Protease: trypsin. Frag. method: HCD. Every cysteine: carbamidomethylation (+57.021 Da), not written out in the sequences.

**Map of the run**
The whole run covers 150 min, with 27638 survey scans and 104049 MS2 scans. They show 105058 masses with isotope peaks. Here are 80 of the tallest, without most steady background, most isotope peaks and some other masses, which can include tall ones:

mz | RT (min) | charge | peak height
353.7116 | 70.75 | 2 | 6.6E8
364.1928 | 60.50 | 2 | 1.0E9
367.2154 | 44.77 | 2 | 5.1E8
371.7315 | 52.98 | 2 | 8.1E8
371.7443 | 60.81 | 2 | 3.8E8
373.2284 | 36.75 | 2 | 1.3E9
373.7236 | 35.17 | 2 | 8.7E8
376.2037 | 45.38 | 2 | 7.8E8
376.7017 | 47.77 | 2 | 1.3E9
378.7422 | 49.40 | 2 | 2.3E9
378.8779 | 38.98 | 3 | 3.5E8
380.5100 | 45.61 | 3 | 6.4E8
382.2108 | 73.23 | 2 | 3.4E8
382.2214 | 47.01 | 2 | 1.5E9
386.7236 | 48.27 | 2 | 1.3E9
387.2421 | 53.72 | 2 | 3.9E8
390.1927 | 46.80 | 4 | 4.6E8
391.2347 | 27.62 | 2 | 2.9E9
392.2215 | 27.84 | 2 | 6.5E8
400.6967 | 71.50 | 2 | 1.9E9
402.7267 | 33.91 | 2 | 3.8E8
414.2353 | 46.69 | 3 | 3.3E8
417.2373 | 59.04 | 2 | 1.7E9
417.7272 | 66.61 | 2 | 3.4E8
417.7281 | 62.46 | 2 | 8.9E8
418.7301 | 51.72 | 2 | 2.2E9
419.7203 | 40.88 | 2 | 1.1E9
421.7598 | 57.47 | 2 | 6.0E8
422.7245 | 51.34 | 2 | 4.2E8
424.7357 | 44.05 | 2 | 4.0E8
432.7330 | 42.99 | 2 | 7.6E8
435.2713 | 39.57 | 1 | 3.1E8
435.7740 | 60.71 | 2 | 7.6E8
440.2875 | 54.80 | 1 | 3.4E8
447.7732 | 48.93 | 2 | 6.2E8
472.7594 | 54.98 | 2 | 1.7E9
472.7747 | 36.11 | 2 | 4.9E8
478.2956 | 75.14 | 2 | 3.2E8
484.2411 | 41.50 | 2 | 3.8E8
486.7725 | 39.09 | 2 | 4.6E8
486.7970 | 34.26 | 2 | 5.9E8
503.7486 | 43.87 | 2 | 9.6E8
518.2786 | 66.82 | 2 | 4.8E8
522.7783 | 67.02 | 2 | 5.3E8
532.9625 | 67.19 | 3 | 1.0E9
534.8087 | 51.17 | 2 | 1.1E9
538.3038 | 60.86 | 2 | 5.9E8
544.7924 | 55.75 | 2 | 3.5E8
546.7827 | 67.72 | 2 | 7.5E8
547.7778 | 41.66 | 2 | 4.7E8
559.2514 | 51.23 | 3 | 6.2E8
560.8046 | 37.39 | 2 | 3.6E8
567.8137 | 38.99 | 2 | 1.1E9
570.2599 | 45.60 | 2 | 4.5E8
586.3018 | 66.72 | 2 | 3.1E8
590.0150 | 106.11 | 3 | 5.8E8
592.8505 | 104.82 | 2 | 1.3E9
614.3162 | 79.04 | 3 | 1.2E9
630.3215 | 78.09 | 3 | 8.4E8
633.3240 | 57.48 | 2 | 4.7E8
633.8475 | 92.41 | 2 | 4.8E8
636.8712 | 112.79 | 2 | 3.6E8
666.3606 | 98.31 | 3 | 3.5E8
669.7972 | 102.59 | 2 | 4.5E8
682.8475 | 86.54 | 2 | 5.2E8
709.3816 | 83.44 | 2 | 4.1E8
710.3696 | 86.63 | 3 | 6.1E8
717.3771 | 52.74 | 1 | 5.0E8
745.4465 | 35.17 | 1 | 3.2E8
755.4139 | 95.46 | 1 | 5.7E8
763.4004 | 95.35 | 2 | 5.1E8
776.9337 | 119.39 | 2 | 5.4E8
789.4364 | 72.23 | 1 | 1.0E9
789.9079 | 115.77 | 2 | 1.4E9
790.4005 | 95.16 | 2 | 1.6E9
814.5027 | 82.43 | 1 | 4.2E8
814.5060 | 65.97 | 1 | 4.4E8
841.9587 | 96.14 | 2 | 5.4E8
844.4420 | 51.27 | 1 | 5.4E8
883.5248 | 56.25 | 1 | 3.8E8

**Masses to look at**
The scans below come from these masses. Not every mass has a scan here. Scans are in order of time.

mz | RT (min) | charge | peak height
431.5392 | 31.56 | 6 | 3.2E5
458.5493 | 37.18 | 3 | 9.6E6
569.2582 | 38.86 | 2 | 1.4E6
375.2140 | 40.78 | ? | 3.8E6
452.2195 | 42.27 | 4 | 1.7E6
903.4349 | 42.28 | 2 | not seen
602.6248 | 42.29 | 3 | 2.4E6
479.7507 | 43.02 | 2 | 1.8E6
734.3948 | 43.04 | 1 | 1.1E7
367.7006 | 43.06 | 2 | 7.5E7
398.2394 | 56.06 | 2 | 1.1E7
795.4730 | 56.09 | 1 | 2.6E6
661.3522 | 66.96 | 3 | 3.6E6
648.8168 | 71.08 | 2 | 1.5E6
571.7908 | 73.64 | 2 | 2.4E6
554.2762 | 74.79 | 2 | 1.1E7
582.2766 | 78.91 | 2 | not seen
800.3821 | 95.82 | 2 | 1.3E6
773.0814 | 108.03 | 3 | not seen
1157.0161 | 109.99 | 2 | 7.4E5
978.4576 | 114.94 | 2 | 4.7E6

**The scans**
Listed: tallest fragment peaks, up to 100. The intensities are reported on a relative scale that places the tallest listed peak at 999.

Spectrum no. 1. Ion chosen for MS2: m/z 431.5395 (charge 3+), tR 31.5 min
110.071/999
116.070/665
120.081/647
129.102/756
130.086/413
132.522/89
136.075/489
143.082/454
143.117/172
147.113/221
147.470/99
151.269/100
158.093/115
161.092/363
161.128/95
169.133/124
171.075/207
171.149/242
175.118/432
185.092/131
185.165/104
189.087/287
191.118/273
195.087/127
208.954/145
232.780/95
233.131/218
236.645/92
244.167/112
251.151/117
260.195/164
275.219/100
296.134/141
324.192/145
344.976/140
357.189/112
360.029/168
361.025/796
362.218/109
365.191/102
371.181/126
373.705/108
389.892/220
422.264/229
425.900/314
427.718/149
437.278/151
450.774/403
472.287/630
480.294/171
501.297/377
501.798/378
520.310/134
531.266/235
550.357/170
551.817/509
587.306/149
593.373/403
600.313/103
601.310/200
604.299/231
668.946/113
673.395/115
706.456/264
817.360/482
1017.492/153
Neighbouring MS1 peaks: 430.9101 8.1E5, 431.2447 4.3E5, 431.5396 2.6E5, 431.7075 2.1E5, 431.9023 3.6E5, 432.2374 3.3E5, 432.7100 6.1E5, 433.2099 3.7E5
Best candidate: no peptide assigned

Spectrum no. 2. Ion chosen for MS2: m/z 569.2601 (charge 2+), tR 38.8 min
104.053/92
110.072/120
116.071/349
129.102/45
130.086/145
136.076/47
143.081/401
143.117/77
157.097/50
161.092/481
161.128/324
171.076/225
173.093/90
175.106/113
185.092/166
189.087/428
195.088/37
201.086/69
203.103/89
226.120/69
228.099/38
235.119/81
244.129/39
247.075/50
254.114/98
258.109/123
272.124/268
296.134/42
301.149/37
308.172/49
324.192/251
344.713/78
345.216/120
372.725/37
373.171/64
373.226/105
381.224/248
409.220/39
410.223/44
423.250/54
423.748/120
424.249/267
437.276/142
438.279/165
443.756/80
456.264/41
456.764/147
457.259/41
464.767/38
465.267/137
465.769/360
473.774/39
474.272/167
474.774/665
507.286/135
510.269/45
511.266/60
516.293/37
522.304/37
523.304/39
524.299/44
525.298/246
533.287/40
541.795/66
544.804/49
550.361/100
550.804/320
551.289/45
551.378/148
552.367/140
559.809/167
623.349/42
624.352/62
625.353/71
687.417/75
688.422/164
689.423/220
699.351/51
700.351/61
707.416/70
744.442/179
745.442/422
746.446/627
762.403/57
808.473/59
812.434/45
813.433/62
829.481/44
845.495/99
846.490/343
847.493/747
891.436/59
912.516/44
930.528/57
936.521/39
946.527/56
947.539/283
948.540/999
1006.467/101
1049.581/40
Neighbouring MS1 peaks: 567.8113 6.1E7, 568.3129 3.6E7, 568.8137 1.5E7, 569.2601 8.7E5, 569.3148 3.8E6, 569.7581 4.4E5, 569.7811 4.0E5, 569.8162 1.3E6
Best candidate: MDESEQTGLK
Assignment confidence: 90%
Labelled peaks: 104.053 Imm-M; 129.102 y1-H2O; 130.086 y1-NH3; 247.075 b2; 762.403 y7; 891.436 y8; 1006.467 y9

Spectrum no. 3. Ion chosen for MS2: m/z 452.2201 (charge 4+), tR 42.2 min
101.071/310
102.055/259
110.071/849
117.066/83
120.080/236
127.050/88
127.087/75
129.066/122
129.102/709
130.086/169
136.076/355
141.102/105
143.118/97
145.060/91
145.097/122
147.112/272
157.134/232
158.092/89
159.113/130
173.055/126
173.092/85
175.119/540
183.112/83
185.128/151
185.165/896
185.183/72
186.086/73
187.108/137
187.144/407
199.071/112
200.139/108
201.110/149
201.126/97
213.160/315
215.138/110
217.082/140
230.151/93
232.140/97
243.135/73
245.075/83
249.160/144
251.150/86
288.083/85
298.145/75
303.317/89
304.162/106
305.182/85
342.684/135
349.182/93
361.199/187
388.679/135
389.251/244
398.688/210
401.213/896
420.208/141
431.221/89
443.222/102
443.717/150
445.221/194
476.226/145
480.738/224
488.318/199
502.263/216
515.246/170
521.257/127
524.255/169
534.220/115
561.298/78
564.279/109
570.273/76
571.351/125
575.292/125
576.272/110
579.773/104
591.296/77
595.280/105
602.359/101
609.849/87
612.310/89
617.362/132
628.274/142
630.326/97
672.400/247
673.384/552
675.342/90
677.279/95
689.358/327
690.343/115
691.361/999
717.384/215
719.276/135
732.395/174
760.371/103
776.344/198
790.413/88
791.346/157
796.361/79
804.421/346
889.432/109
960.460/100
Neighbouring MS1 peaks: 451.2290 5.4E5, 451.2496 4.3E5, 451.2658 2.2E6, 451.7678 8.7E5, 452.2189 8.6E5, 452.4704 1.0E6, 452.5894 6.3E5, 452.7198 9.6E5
Best candidate: VCHHIELASEQTPER
Assignment confidence: 99%
Labelled peaks: 101.071 Imm-Q; 102.055 Imm-E; 110.071 Imm-H; 158.092 y1-NH3; 175.119 y1; 201.110 y3++; 304.162 y2; 388.679 b6++; 401.213 y3; 445.221 b7++; 480.738 b8++; 502.263 y4; 515.246 b9-H2O++; 524.255 b9++; 534.220 b4; 579.773 b10-H2O++; 612.310 y5-H2O; 630.326 y5; 776.344 b6; 889.432 b7; 960.460 b8

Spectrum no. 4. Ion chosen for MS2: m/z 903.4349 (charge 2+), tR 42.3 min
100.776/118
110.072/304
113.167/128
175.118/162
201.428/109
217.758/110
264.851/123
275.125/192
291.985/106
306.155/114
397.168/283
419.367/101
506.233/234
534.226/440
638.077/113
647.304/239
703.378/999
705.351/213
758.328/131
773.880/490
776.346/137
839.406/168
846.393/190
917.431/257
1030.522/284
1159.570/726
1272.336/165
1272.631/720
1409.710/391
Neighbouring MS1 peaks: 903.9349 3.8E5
Same neutral mass as scan 3, at another charge and at about the same time. The peaks in common include scan 3's b4, b6 and y1.
Best candidate: VCHHIELASEQTPER
Assignment confidence: 99%
Labelled peaks: 110.072 Imm-H; 175.118 y1; 275.125 int HH; 397.168 b3; 534.226 b4; 647.304 b5; 705.351 y12++; 758.328 b6-H2O; 773.880 y13++; 776.346 b6; 846.393 y7; 917.431 y8; 1030.522 y9; 1159.570 y10; 1272.631 y11; 1409.710 y12

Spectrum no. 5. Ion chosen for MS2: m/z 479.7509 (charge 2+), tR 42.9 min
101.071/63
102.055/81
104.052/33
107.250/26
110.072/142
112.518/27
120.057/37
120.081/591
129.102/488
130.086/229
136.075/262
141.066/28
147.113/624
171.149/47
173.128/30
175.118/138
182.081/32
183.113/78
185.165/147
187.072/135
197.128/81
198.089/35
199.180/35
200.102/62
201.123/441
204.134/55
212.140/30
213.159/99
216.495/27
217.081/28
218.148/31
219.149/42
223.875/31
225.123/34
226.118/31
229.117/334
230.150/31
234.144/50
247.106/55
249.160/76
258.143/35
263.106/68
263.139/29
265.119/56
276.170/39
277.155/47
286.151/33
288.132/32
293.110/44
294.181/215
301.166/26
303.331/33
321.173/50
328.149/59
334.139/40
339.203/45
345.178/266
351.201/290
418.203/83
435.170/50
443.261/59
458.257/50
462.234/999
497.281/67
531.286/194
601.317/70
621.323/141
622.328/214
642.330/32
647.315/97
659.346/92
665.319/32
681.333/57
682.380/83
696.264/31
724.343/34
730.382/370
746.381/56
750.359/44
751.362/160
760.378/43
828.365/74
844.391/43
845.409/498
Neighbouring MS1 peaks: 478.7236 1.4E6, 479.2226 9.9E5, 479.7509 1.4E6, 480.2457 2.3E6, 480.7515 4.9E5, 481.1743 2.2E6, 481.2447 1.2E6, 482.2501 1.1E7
Best candidate: IDAQLNER
Assignment confidence: 99%
Labelled peaks: 101.071 Imm-Q; 102.055 Imm-E; 175.118 y1; 201.123 a2; 229.117 b2; 286.151 y2-H2O; 321.173 y5-H2O++; 418.203 y3; 531.286 y4; 659.346 y5; 730.382 y6; 845.409 y7

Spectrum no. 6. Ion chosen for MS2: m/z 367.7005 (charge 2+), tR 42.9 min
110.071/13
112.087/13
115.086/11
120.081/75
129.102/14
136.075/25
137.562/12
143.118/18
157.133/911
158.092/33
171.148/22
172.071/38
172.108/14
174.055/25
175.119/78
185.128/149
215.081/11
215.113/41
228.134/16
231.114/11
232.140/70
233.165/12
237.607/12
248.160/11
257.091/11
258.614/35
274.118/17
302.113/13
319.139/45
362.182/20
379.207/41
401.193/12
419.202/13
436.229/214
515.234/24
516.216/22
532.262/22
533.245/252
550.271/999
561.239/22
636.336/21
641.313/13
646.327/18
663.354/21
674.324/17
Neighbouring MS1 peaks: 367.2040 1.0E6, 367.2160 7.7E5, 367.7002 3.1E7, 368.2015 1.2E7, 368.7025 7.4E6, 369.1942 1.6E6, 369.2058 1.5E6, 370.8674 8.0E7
Best candidate: AINGFGR
Assignment confidence: 99%
Labelled peaks: 112.087 Imm-R-NH3; 120.081 Imm-F; 157.133 a2; 158.092 y1-NH3; 172.071 int NG; 175.119 y1; 185.128 b2; 215.113 y2-NH3; 228.134 int IN; 232.140 y2; 319.139 int NGF; 362.182 y3-NH3; 379.207 y3; 419.202 y4-NH3; 436.229 y4; 533.245 y5-NH3; 550.271 y5; 646.327 y6-NH3; 663.354 y6

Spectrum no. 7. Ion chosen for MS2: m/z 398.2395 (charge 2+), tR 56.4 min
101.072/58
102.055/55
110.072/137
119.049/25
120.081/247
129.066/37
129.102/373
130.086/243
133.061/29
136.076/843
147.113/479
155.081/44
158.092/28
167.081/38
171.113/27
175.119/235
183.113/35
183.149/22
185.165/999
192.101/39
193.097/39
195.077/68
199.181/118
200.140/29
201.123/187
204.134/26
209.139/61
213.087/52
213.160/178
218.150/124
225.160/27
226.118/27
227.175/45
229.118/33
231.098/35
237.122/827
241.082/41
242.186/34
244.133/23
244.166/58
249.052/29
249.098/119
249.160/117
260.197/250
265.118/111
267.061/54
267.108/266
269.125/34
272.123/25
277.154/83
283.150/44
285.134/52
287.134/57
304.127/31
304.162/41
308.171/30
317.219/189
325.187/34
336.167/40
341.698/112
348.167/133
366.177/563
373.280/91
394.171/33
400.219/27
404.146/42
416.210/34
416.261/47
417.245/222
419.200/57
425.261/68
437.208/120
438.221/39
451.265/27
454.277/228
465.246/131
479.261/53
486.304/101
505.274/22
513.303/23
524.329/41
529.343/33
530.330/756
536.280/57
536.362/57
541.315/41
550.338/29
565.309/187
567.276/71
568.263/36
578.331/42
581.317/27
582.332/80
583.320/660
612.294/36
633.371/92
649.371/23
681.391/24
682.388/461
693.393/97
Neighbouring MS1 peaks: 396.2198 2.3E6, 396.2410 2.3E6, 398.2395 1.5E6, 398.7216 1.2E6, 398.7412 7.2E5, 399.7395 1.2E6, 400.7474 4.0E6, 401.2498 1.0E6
Best candidate: LVEHVAK
Assignment confidence: 99%
Labelled peaks: 102.055 Imm-E; 110.072 Imm-H; 129.102 y1-H2O; 130.086 y1-NH3; 147.113 y1; 185.165 a2; 200.140 y2-H2O; 201.123 y2-NH3; 213.160 b2; 218.150 y2; 308.171 int HVA; 317.219 y3; 325.187 b6++; 341.698 y6++; 348.167 int VEH-H2O; 366.177 int VEH; 451.265 a4; 454.277 y4; 465.246 int VEHV; 479.261 b4; 550.338 a5; 565.309 y5-H2O; 578.331 b5; 583.320 y5; 649.371 b6; 682.388 y6

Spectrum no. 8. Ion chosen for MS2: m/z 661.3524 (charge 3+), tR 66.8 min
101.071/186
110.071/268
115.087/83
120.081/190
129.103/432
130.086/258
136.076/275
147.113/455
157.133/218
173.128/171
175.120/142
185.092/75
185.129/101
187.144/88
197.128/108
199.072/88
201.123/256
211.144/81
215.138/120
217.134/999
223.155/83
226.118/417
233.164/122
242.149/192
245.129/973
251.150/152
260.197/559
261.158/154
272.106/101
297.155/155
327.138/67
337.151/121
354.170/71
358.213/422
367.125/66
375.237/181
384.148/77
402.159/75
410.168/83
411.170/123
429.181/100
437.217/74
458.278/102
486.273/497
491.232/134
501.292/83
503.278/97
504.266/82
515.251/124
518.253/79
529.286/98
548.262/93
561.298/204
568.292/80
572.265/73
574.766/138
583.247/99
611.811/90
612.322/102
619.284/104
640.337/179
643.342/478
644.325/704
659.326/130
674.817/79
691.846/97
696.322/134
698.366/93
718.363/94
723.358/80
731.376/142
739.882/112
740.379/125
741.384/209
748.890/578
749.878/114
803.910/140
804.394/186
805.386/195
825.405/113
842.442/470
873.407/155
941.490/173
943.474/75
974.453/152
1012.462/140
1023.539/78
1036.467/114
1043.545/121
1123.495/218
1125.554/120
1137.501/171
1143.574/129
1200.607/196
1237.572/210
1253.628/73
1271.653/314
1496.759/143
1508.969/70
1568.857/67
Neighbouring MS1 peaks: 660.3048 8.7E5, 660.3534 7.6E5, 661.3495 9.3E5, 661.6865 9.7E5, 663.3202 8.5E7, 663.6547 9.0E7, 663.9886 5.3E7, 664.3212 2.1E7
Best candidate: PFLQPQAGTTVTTHQDIK
Assignment confidence: 99%
Labelled peaks: 101.071 Imm-Q; 110.071 Imm-H; 120.081 Imm-F; 129.103 y1-H2O; 130.086 y1-NH3; 147.113 y1; 173.128 int TV-CO; 201.123 int TV; 217.134 a2; 226.118 int QP; 233.164 int FL-CO; 242.149 int LQ; 245.129 b2; 260.197 y2; 261.158 int FL; 297.155 int PQA; 358.213 b3; 458.278 a4; 486.273 b4; 503.278 y4; 640.337 y5; 691.846 y13-NH3++; 731.376 b14-H2O++; 739.882 y14-H2O++; 740.379 b14++; 741.384 y6; 748.890 y14++; 803.910 y15-H2O++; 804.394 y15-NH3++; 825.405 y7-NH3; 842.442 y7; 941.490 y8; 1023.539 b10-H2O; 1200.607 y11; 1253.628 y12-H2O; 1271.653 y12; 1496.759 y14

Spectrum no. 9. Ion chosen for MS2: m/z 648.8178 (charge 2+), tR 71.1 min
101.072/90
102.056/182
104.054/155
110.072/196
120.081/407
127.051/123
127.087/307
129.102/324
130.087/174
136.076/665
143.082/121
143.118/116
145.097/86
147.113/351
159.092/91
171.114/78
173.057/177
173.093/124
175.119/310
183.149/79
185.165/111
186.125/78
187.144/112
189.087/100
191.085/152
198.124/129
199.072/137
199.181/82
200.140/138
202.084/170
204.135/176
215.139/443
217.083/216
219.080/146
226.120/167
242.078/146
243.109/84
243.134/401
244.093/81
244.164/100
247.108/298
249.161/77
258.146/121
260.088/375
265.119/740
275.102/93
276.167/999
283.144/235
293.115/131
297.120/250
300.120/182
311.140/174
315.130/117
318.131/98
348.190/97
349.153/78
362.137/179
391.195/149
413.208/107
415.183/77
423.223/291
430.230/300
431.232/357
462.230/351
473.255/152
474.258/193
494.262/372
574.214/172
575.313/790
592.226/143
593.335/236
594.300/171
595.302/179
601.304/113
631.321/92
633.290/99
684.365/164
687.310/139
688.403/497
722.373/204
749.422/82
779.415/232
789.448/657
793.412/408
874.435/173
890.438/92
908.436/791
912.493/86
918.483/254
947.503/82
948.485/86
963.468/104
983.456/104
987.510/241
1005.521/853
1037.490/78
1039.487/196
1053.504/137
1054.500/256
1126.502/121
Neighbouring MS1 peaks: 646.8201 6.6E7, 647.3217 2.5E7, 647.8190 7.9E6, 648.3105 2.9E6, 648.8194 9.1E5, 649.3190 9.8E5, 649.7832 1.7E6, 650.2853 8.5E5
Best candidate: IEENFKEMTR
Assignment confidence: 70%
Labelled peaks: 102.056 Imm-E; 104.054 Imm-M; 120.081 Imm-F; 175.119 y1; 215.139 a2; 243.134 b2; 276.167 y2; 362.137 int EMT; 633.290 b5; 908.436 y7-NH3; 1054.500 y8

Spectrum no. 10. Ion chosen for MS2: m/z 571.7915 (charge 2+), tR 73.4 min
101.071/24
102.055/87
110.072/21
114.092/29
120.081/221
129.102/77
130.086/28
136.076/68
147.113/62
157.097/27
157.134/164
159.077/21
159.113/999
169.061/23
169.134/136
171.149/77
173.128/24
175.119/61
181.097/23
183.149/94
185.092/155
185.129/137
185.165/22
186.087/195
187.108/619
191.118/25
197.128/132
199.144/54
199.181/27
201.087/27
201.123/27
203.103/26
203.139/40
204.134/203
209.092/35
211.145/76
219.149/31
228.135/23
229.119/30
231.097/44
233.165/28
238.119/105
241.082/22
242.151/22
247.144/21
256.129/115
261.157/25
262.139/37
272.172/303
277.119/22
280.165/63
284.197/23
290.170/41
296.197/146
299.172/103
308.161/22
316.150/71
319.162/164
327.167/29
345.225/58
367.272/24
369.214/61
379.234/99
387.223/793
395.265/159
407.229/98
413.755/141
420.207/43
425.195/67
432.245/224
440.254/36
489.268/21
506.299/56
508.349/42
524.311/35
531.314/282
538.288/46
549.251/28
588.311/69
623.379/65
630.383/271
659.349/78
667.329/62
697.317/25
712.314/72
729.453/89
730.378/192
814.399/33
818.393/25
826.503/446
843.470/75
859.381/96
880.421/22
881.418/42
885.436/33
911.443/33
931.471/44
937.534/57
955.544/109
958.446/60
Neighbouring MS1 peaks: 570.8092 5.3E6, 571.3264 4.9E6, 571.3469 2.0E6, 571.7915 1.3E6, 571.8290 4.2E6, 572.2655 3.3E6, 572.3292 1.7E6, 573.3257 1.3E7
Best candidate: AIVFYETDGK
Assignment confidence: 99%
Labelled peaks: 102.055 Imm-E; 120.081 Imm-F; 129.102 y1-H2O; 130.086 y1-NH3; 136.076 Imm-Y; 147.113 y1; 157.134 a2; 185.129 b2; 187.108 y2-NH3; 204.134 y2; 284.197 b3; 319.162 y3; 420.207 y4; 549.251 y5; 712.314 y6; 859.381 y7; 958.446 y8
Probably mixed in: EEAFEIYDK (2+), giving 262.139 y2; 538.288 y4; 667.329 y5; 814.399 y6; 885.436 y7

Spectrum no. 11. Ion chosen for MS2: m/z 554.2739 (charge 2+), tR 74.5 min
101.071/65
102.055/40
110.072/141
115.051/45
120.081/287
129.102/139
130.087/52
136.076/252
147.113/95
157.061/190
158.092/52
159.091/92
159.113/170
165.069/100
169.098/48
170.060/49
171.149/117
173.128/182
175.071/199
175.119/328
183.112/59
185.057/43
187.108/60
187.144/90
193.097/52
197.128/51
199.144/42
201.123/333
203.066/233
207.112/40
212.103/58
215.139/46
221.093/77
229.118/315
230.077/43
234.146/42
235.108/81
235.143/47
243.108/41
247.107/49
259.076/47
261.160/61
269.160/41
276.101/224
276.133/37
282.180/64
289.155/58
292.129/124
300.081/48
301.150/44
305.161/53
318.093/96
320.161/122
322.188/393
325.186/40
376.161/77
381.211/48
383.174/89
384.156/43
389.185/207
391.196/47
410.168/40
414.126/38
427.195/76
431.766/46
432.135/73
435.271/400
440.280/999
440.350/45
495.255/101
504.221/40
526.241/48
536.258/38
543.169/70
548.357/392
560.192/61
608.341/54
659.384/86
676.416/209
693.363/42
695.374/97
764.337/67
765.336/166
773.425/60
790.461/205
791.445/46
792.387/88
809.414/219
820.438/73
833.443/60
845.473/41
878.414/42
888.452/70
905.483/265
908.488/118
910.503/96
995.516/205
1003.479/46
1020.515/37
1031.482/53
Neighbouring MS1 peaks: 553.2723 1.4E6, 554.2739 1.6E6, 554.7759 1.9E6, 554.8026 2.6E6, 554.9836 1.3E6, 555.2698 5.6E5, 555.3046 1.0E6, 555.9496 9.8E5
Best candidate: SDDNQLLFR
Assignment confidence: 99%
Labelled peaks: 101.071 Imm-Q; 120.081 Imm-F; 158.092 y1-NH3; 175.071 a2; 175.119 y1; 185.057 b2-H2O; 203.066 b2; 300.081 b3-H2O; 305.161 y2-NH3; 318.093 b3; 322.188 y2; 414.126 b4-H2O; 432.135 b4; 435.271 y3; 543.169 b5-NH3; 548.357 y4; 560.192 b5; 659.384 y5-NH3; 676.416 y5; 773.425 y6-NH3; 790.461 y6; 888.452 y7-NH3; 905.483 y7; 1003.479 y8-NH3; 1020.515 y8

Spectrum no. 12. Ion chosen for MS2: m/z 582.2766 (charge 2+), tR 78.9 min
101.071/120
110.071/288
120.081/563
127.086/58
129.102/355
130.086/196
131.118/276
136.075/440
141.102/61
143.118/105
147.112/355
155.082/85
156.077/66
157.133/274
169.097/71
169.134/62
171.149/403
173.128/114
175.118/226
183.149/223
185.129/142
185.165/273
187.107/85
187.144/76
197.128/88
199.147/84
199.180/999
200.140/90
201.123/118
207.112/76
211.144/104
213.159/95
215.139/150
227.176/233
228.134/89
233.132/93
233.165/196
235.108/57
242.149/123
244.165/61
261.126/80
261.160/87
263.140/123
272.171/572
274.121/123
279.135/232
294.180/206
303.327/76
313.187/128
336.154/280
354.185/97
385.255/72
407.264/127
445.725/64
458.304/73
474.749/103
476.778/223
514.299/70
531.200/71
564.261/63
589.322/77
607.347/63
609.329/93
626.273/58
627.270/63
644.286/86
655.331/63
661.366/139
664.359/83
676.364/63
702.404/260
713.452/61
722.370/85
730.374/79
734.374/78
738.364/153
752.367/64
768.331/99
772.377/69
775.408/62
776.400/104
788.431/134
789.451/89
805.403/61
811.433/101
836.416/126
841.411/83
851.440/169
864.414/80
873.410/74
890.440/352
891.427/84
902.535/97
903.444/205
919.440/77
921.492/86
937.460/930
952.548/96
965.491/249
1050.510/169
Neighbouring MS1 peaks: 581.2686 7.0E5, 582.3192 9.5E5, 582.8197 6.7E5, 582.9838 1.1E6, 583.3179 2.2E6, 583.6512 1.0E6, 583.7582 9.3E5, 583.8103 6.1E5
Best candidate: LCNDFELPR
Assignment confidence: 99%
Labelled peaks: 120.081 Imm-F; 175.118 y1; 272.171 y2; 274.121 b2; 385.255 y3; 445.725 y7++; 514.299 y4; 661.366 y5; 776.400 y6; 873.410 y7-NH3; 890.440 y7

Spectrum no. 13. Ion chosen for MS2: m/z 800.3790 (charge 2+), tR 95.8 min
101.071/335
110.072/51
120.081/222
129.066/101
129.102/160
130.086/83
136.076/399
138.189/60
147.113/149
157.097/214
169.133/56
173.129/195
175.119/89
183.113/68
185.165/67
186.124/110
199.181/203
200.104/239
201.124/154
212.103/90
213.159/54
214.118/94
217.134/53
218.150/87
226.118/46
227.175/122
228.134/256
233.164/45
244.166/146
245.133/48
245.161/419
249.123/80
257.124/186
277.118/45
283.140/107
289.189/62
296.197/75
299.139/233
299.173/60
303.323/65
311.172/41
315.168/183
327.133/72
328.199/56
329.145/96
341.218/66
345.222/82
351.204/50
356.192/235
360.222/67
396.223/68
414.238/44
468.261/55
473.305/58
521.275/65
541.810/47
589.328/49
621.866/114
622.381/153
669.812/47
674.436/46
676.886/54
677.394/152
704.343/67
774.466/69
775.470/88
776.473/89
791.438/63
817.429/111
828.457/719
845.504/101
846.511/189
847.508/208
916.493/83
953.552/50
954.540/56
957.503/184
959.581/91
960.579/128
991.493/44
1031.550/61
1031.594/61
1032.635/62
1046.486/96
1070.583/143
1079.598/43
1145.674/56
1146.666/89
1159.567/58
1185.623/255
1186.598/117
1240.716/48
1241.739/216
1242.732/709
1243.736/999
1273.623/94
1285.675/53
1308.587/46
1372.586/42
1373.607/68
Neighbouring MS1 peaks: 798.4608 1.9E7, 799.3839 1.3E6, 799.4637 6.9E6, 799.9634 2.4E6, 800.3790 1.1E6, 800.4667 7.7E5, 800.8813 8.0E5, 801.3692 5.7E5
Best candidate: YYNQDVLDELEAK
Assignment confidence: 90%
Labelled peaks: 101.071 Imm-Q; 129.102 y1-H2O; 130.086 y1-NH3; 136.076 Imm-Y; 147.113 y1; 201.124 y2-NH3; 218.150 y2; 299.139 a2; 327.133 b2; 704.343 y6; 817.429 y7; 916.493 y8; 1159.567 y10; 1273.623 y11

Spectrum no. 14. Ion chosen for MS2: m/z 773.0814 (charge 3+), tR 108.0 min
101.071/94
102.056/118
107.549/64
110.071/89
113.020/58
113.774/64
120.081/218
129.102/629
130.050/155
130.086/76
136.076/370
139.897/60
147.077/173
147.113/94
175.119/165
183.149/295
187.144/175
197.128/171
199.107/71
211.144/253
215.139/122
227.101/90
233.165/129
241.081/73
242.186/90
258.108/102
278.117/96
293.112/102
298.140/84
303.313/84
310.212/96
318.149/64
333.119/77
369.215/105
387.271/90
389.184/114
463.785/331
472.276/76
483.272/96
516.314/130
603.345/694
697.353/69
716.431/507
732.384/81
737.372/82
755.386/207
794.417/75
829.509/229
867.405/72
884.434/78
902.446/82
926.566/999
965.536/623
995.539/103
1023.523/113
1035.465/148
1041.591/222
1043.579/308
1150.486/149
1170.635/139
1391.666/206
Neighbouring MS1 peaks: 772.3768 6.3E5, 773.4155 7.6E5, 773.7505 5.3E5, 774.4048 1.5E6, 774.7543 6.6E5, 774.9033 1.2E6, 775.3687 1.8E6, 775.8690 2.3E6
Best candidate: LKPSLASASYEEDPLISELVR
Assignment confidence: 98%
Labelled peaks: 102.056 Imm-E; 136.076 Imm-Y; 175.119 y1; 242.186 b2; 369.215 int PSLA; 387.271 y3; 463.785 y8++; 516.314 y4; 603.345 y5; 716.431 y6; 829.509 y7; 926.566 y8; 1041.591 y9; 1170.635 y10; 1391.666 b13

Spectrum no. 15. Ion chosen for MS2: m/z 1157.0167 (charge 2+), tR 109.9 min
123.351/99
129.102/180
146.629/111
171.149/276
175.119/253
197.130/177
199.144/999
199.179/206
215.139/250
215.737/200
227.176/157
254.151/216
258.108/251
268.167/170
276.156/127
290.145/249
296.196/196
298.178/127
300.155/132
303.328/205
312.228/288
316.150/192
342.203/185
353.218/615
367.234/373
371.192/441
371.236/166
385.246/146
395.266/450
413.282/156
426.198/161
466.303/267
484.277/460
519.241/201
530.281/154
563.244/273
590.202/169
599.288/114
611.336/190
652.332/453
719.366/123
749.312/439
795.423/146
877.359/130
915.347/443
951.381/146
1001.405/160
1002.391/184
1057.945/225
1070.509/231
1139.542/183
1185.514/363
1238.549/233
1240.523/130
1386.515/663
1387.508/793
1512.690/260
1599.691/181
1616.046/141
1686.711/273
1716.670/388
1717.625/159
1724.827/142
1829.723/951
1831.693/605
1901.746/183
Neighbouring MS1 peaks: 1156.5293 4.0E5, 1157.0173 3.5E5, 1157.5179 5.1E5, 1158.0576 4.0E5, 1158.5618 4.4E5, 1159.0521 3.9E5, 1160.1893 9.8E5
Best candidate: IIDAAIDTISDCFQ[+0.9840]GEGTDDR
Assignment confidence: 50%
Labelled peaks: 175.119 y1; 199.179 a2; 227.176 b2; 258.108 int DAA; 290.145 y2; 300.155 int IDA; 316.150 int ISD; 342.203 b3; 371.192 int IDAA; 484.277 b5; 563.244 y5; 749.312 y7; 795.423 b8-H2O; 1387.508 y12; 1716.670 y15

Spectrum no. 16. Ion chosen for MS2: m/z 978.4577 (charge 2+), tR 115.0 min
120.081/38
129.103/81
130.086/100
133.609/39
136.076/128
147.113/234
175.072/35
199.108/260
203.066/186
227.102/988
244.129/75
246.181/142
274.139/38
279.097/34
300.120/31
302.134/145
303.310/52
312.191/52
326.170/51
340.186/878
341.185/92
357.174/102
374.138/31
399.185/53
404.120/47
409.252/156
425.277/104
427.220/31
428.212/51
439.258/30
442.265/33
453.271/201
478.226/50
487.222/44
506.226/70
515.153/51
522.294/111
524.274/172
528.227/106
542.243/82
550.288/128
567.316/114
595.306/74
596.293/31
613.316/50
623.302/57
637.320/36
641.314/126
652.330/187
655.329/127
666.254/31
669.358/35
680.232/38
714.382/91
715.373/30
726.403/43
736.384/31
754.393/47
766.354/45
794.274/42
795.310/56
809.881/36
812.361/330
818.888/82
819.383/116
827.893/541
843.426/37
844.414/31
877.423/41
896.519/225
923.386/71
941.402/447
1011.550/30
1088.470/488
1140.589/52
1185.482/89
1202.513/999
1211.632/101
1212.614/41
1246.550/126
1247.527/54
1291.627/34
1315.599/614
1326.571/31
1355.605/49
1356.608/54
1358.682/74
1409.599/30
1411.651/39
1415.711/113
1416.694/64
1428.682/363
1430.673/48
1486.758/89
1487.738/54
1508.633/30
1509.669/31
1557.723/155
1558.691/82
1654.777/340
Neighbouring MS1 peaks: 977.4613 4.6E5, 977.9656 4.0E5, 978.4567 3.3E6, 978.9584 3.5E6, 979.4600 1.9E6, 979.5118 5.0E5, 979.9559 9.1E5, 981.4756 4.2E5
Best candidate: SDVPELLNFECGADYVK
Assignment confidence: 99%
Labelled peaks: 120.081 Imm-F; 129.103 y1-H2O; 130.086 y1-NH3; 136.076 Imm-Y; 147.113 y1; 175.072 a2; 199.108 int PE-CO; 203.066 b2; 227.102 int PE; 246.181 y2; 274.139 a3; 279.097 int DY; 302.134 b3; 326.170 int VPE; 340.186 int PEL; 399.185 b4; 404.120 int CGAD; 453.271 int PELL; 524.274 y4; 528.227 b5; 567.316 int PELLN; 595.306 y5; 613.316 a6; 623.302 b6-H2O; 641.314 b6; 652.330 y6; 714.382 int PELLNF; 726.403 a7; 736.384 b7-H2O; 754.393 b7; 812.361 y7; 818.888 y14-H2O++; 819.383 y14-NH3++; 827.893 y14++; 877.423 y15++; 923.386 y8-H2O; 941.402 y8; 1088.470 y9; 1185.482 y10-NH3; 1202.513 y10; 1315.599 y11; 1411.651 y12-NH3; 1428.682 y12; 1557.723 y13; 1654.777 y14

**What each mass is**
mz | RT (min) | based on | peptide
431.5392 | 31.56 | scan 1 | no label
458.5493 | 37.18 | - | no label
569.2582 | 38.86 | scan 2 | MDESEQTGLK
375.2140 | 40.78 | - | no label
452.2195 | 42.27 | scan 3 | VCHHIELASEQTPER
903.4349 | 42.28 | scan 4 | VCHHIELASEQTPER
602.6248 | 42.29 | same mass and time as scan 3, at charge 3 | VCHHIELASEQTPER
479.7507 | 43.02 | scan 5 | IDAQLNER
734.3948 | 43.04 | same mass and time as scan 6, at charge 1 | AINGFGR
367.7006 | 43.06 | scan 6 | AINGFGR
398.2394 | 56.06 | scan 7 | LVEHVAK
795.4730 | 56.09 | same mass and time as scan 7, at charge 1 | LVEHVAK
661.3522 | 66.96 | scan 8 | PFLQPQAGTTVTTHQDIK
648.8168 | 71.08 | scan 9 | IEENFKEMTR (uncertain)
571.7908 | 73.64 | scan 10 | AIVFYETDGK
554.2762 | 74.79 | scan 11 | SDDNQLLFR
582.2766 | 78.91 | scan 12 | LCNDFELPR
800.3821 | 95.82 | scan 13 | YYNQDVLDELEAK
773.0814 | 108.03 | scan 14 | LKPSLASASYEEDPLISELVR
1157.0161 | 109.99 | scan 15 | IIDAAIDTISDCFQ[+0.9840]GEGTDDR (uncertain)
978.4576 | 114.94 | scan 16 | SDVPELLNFECGADYVK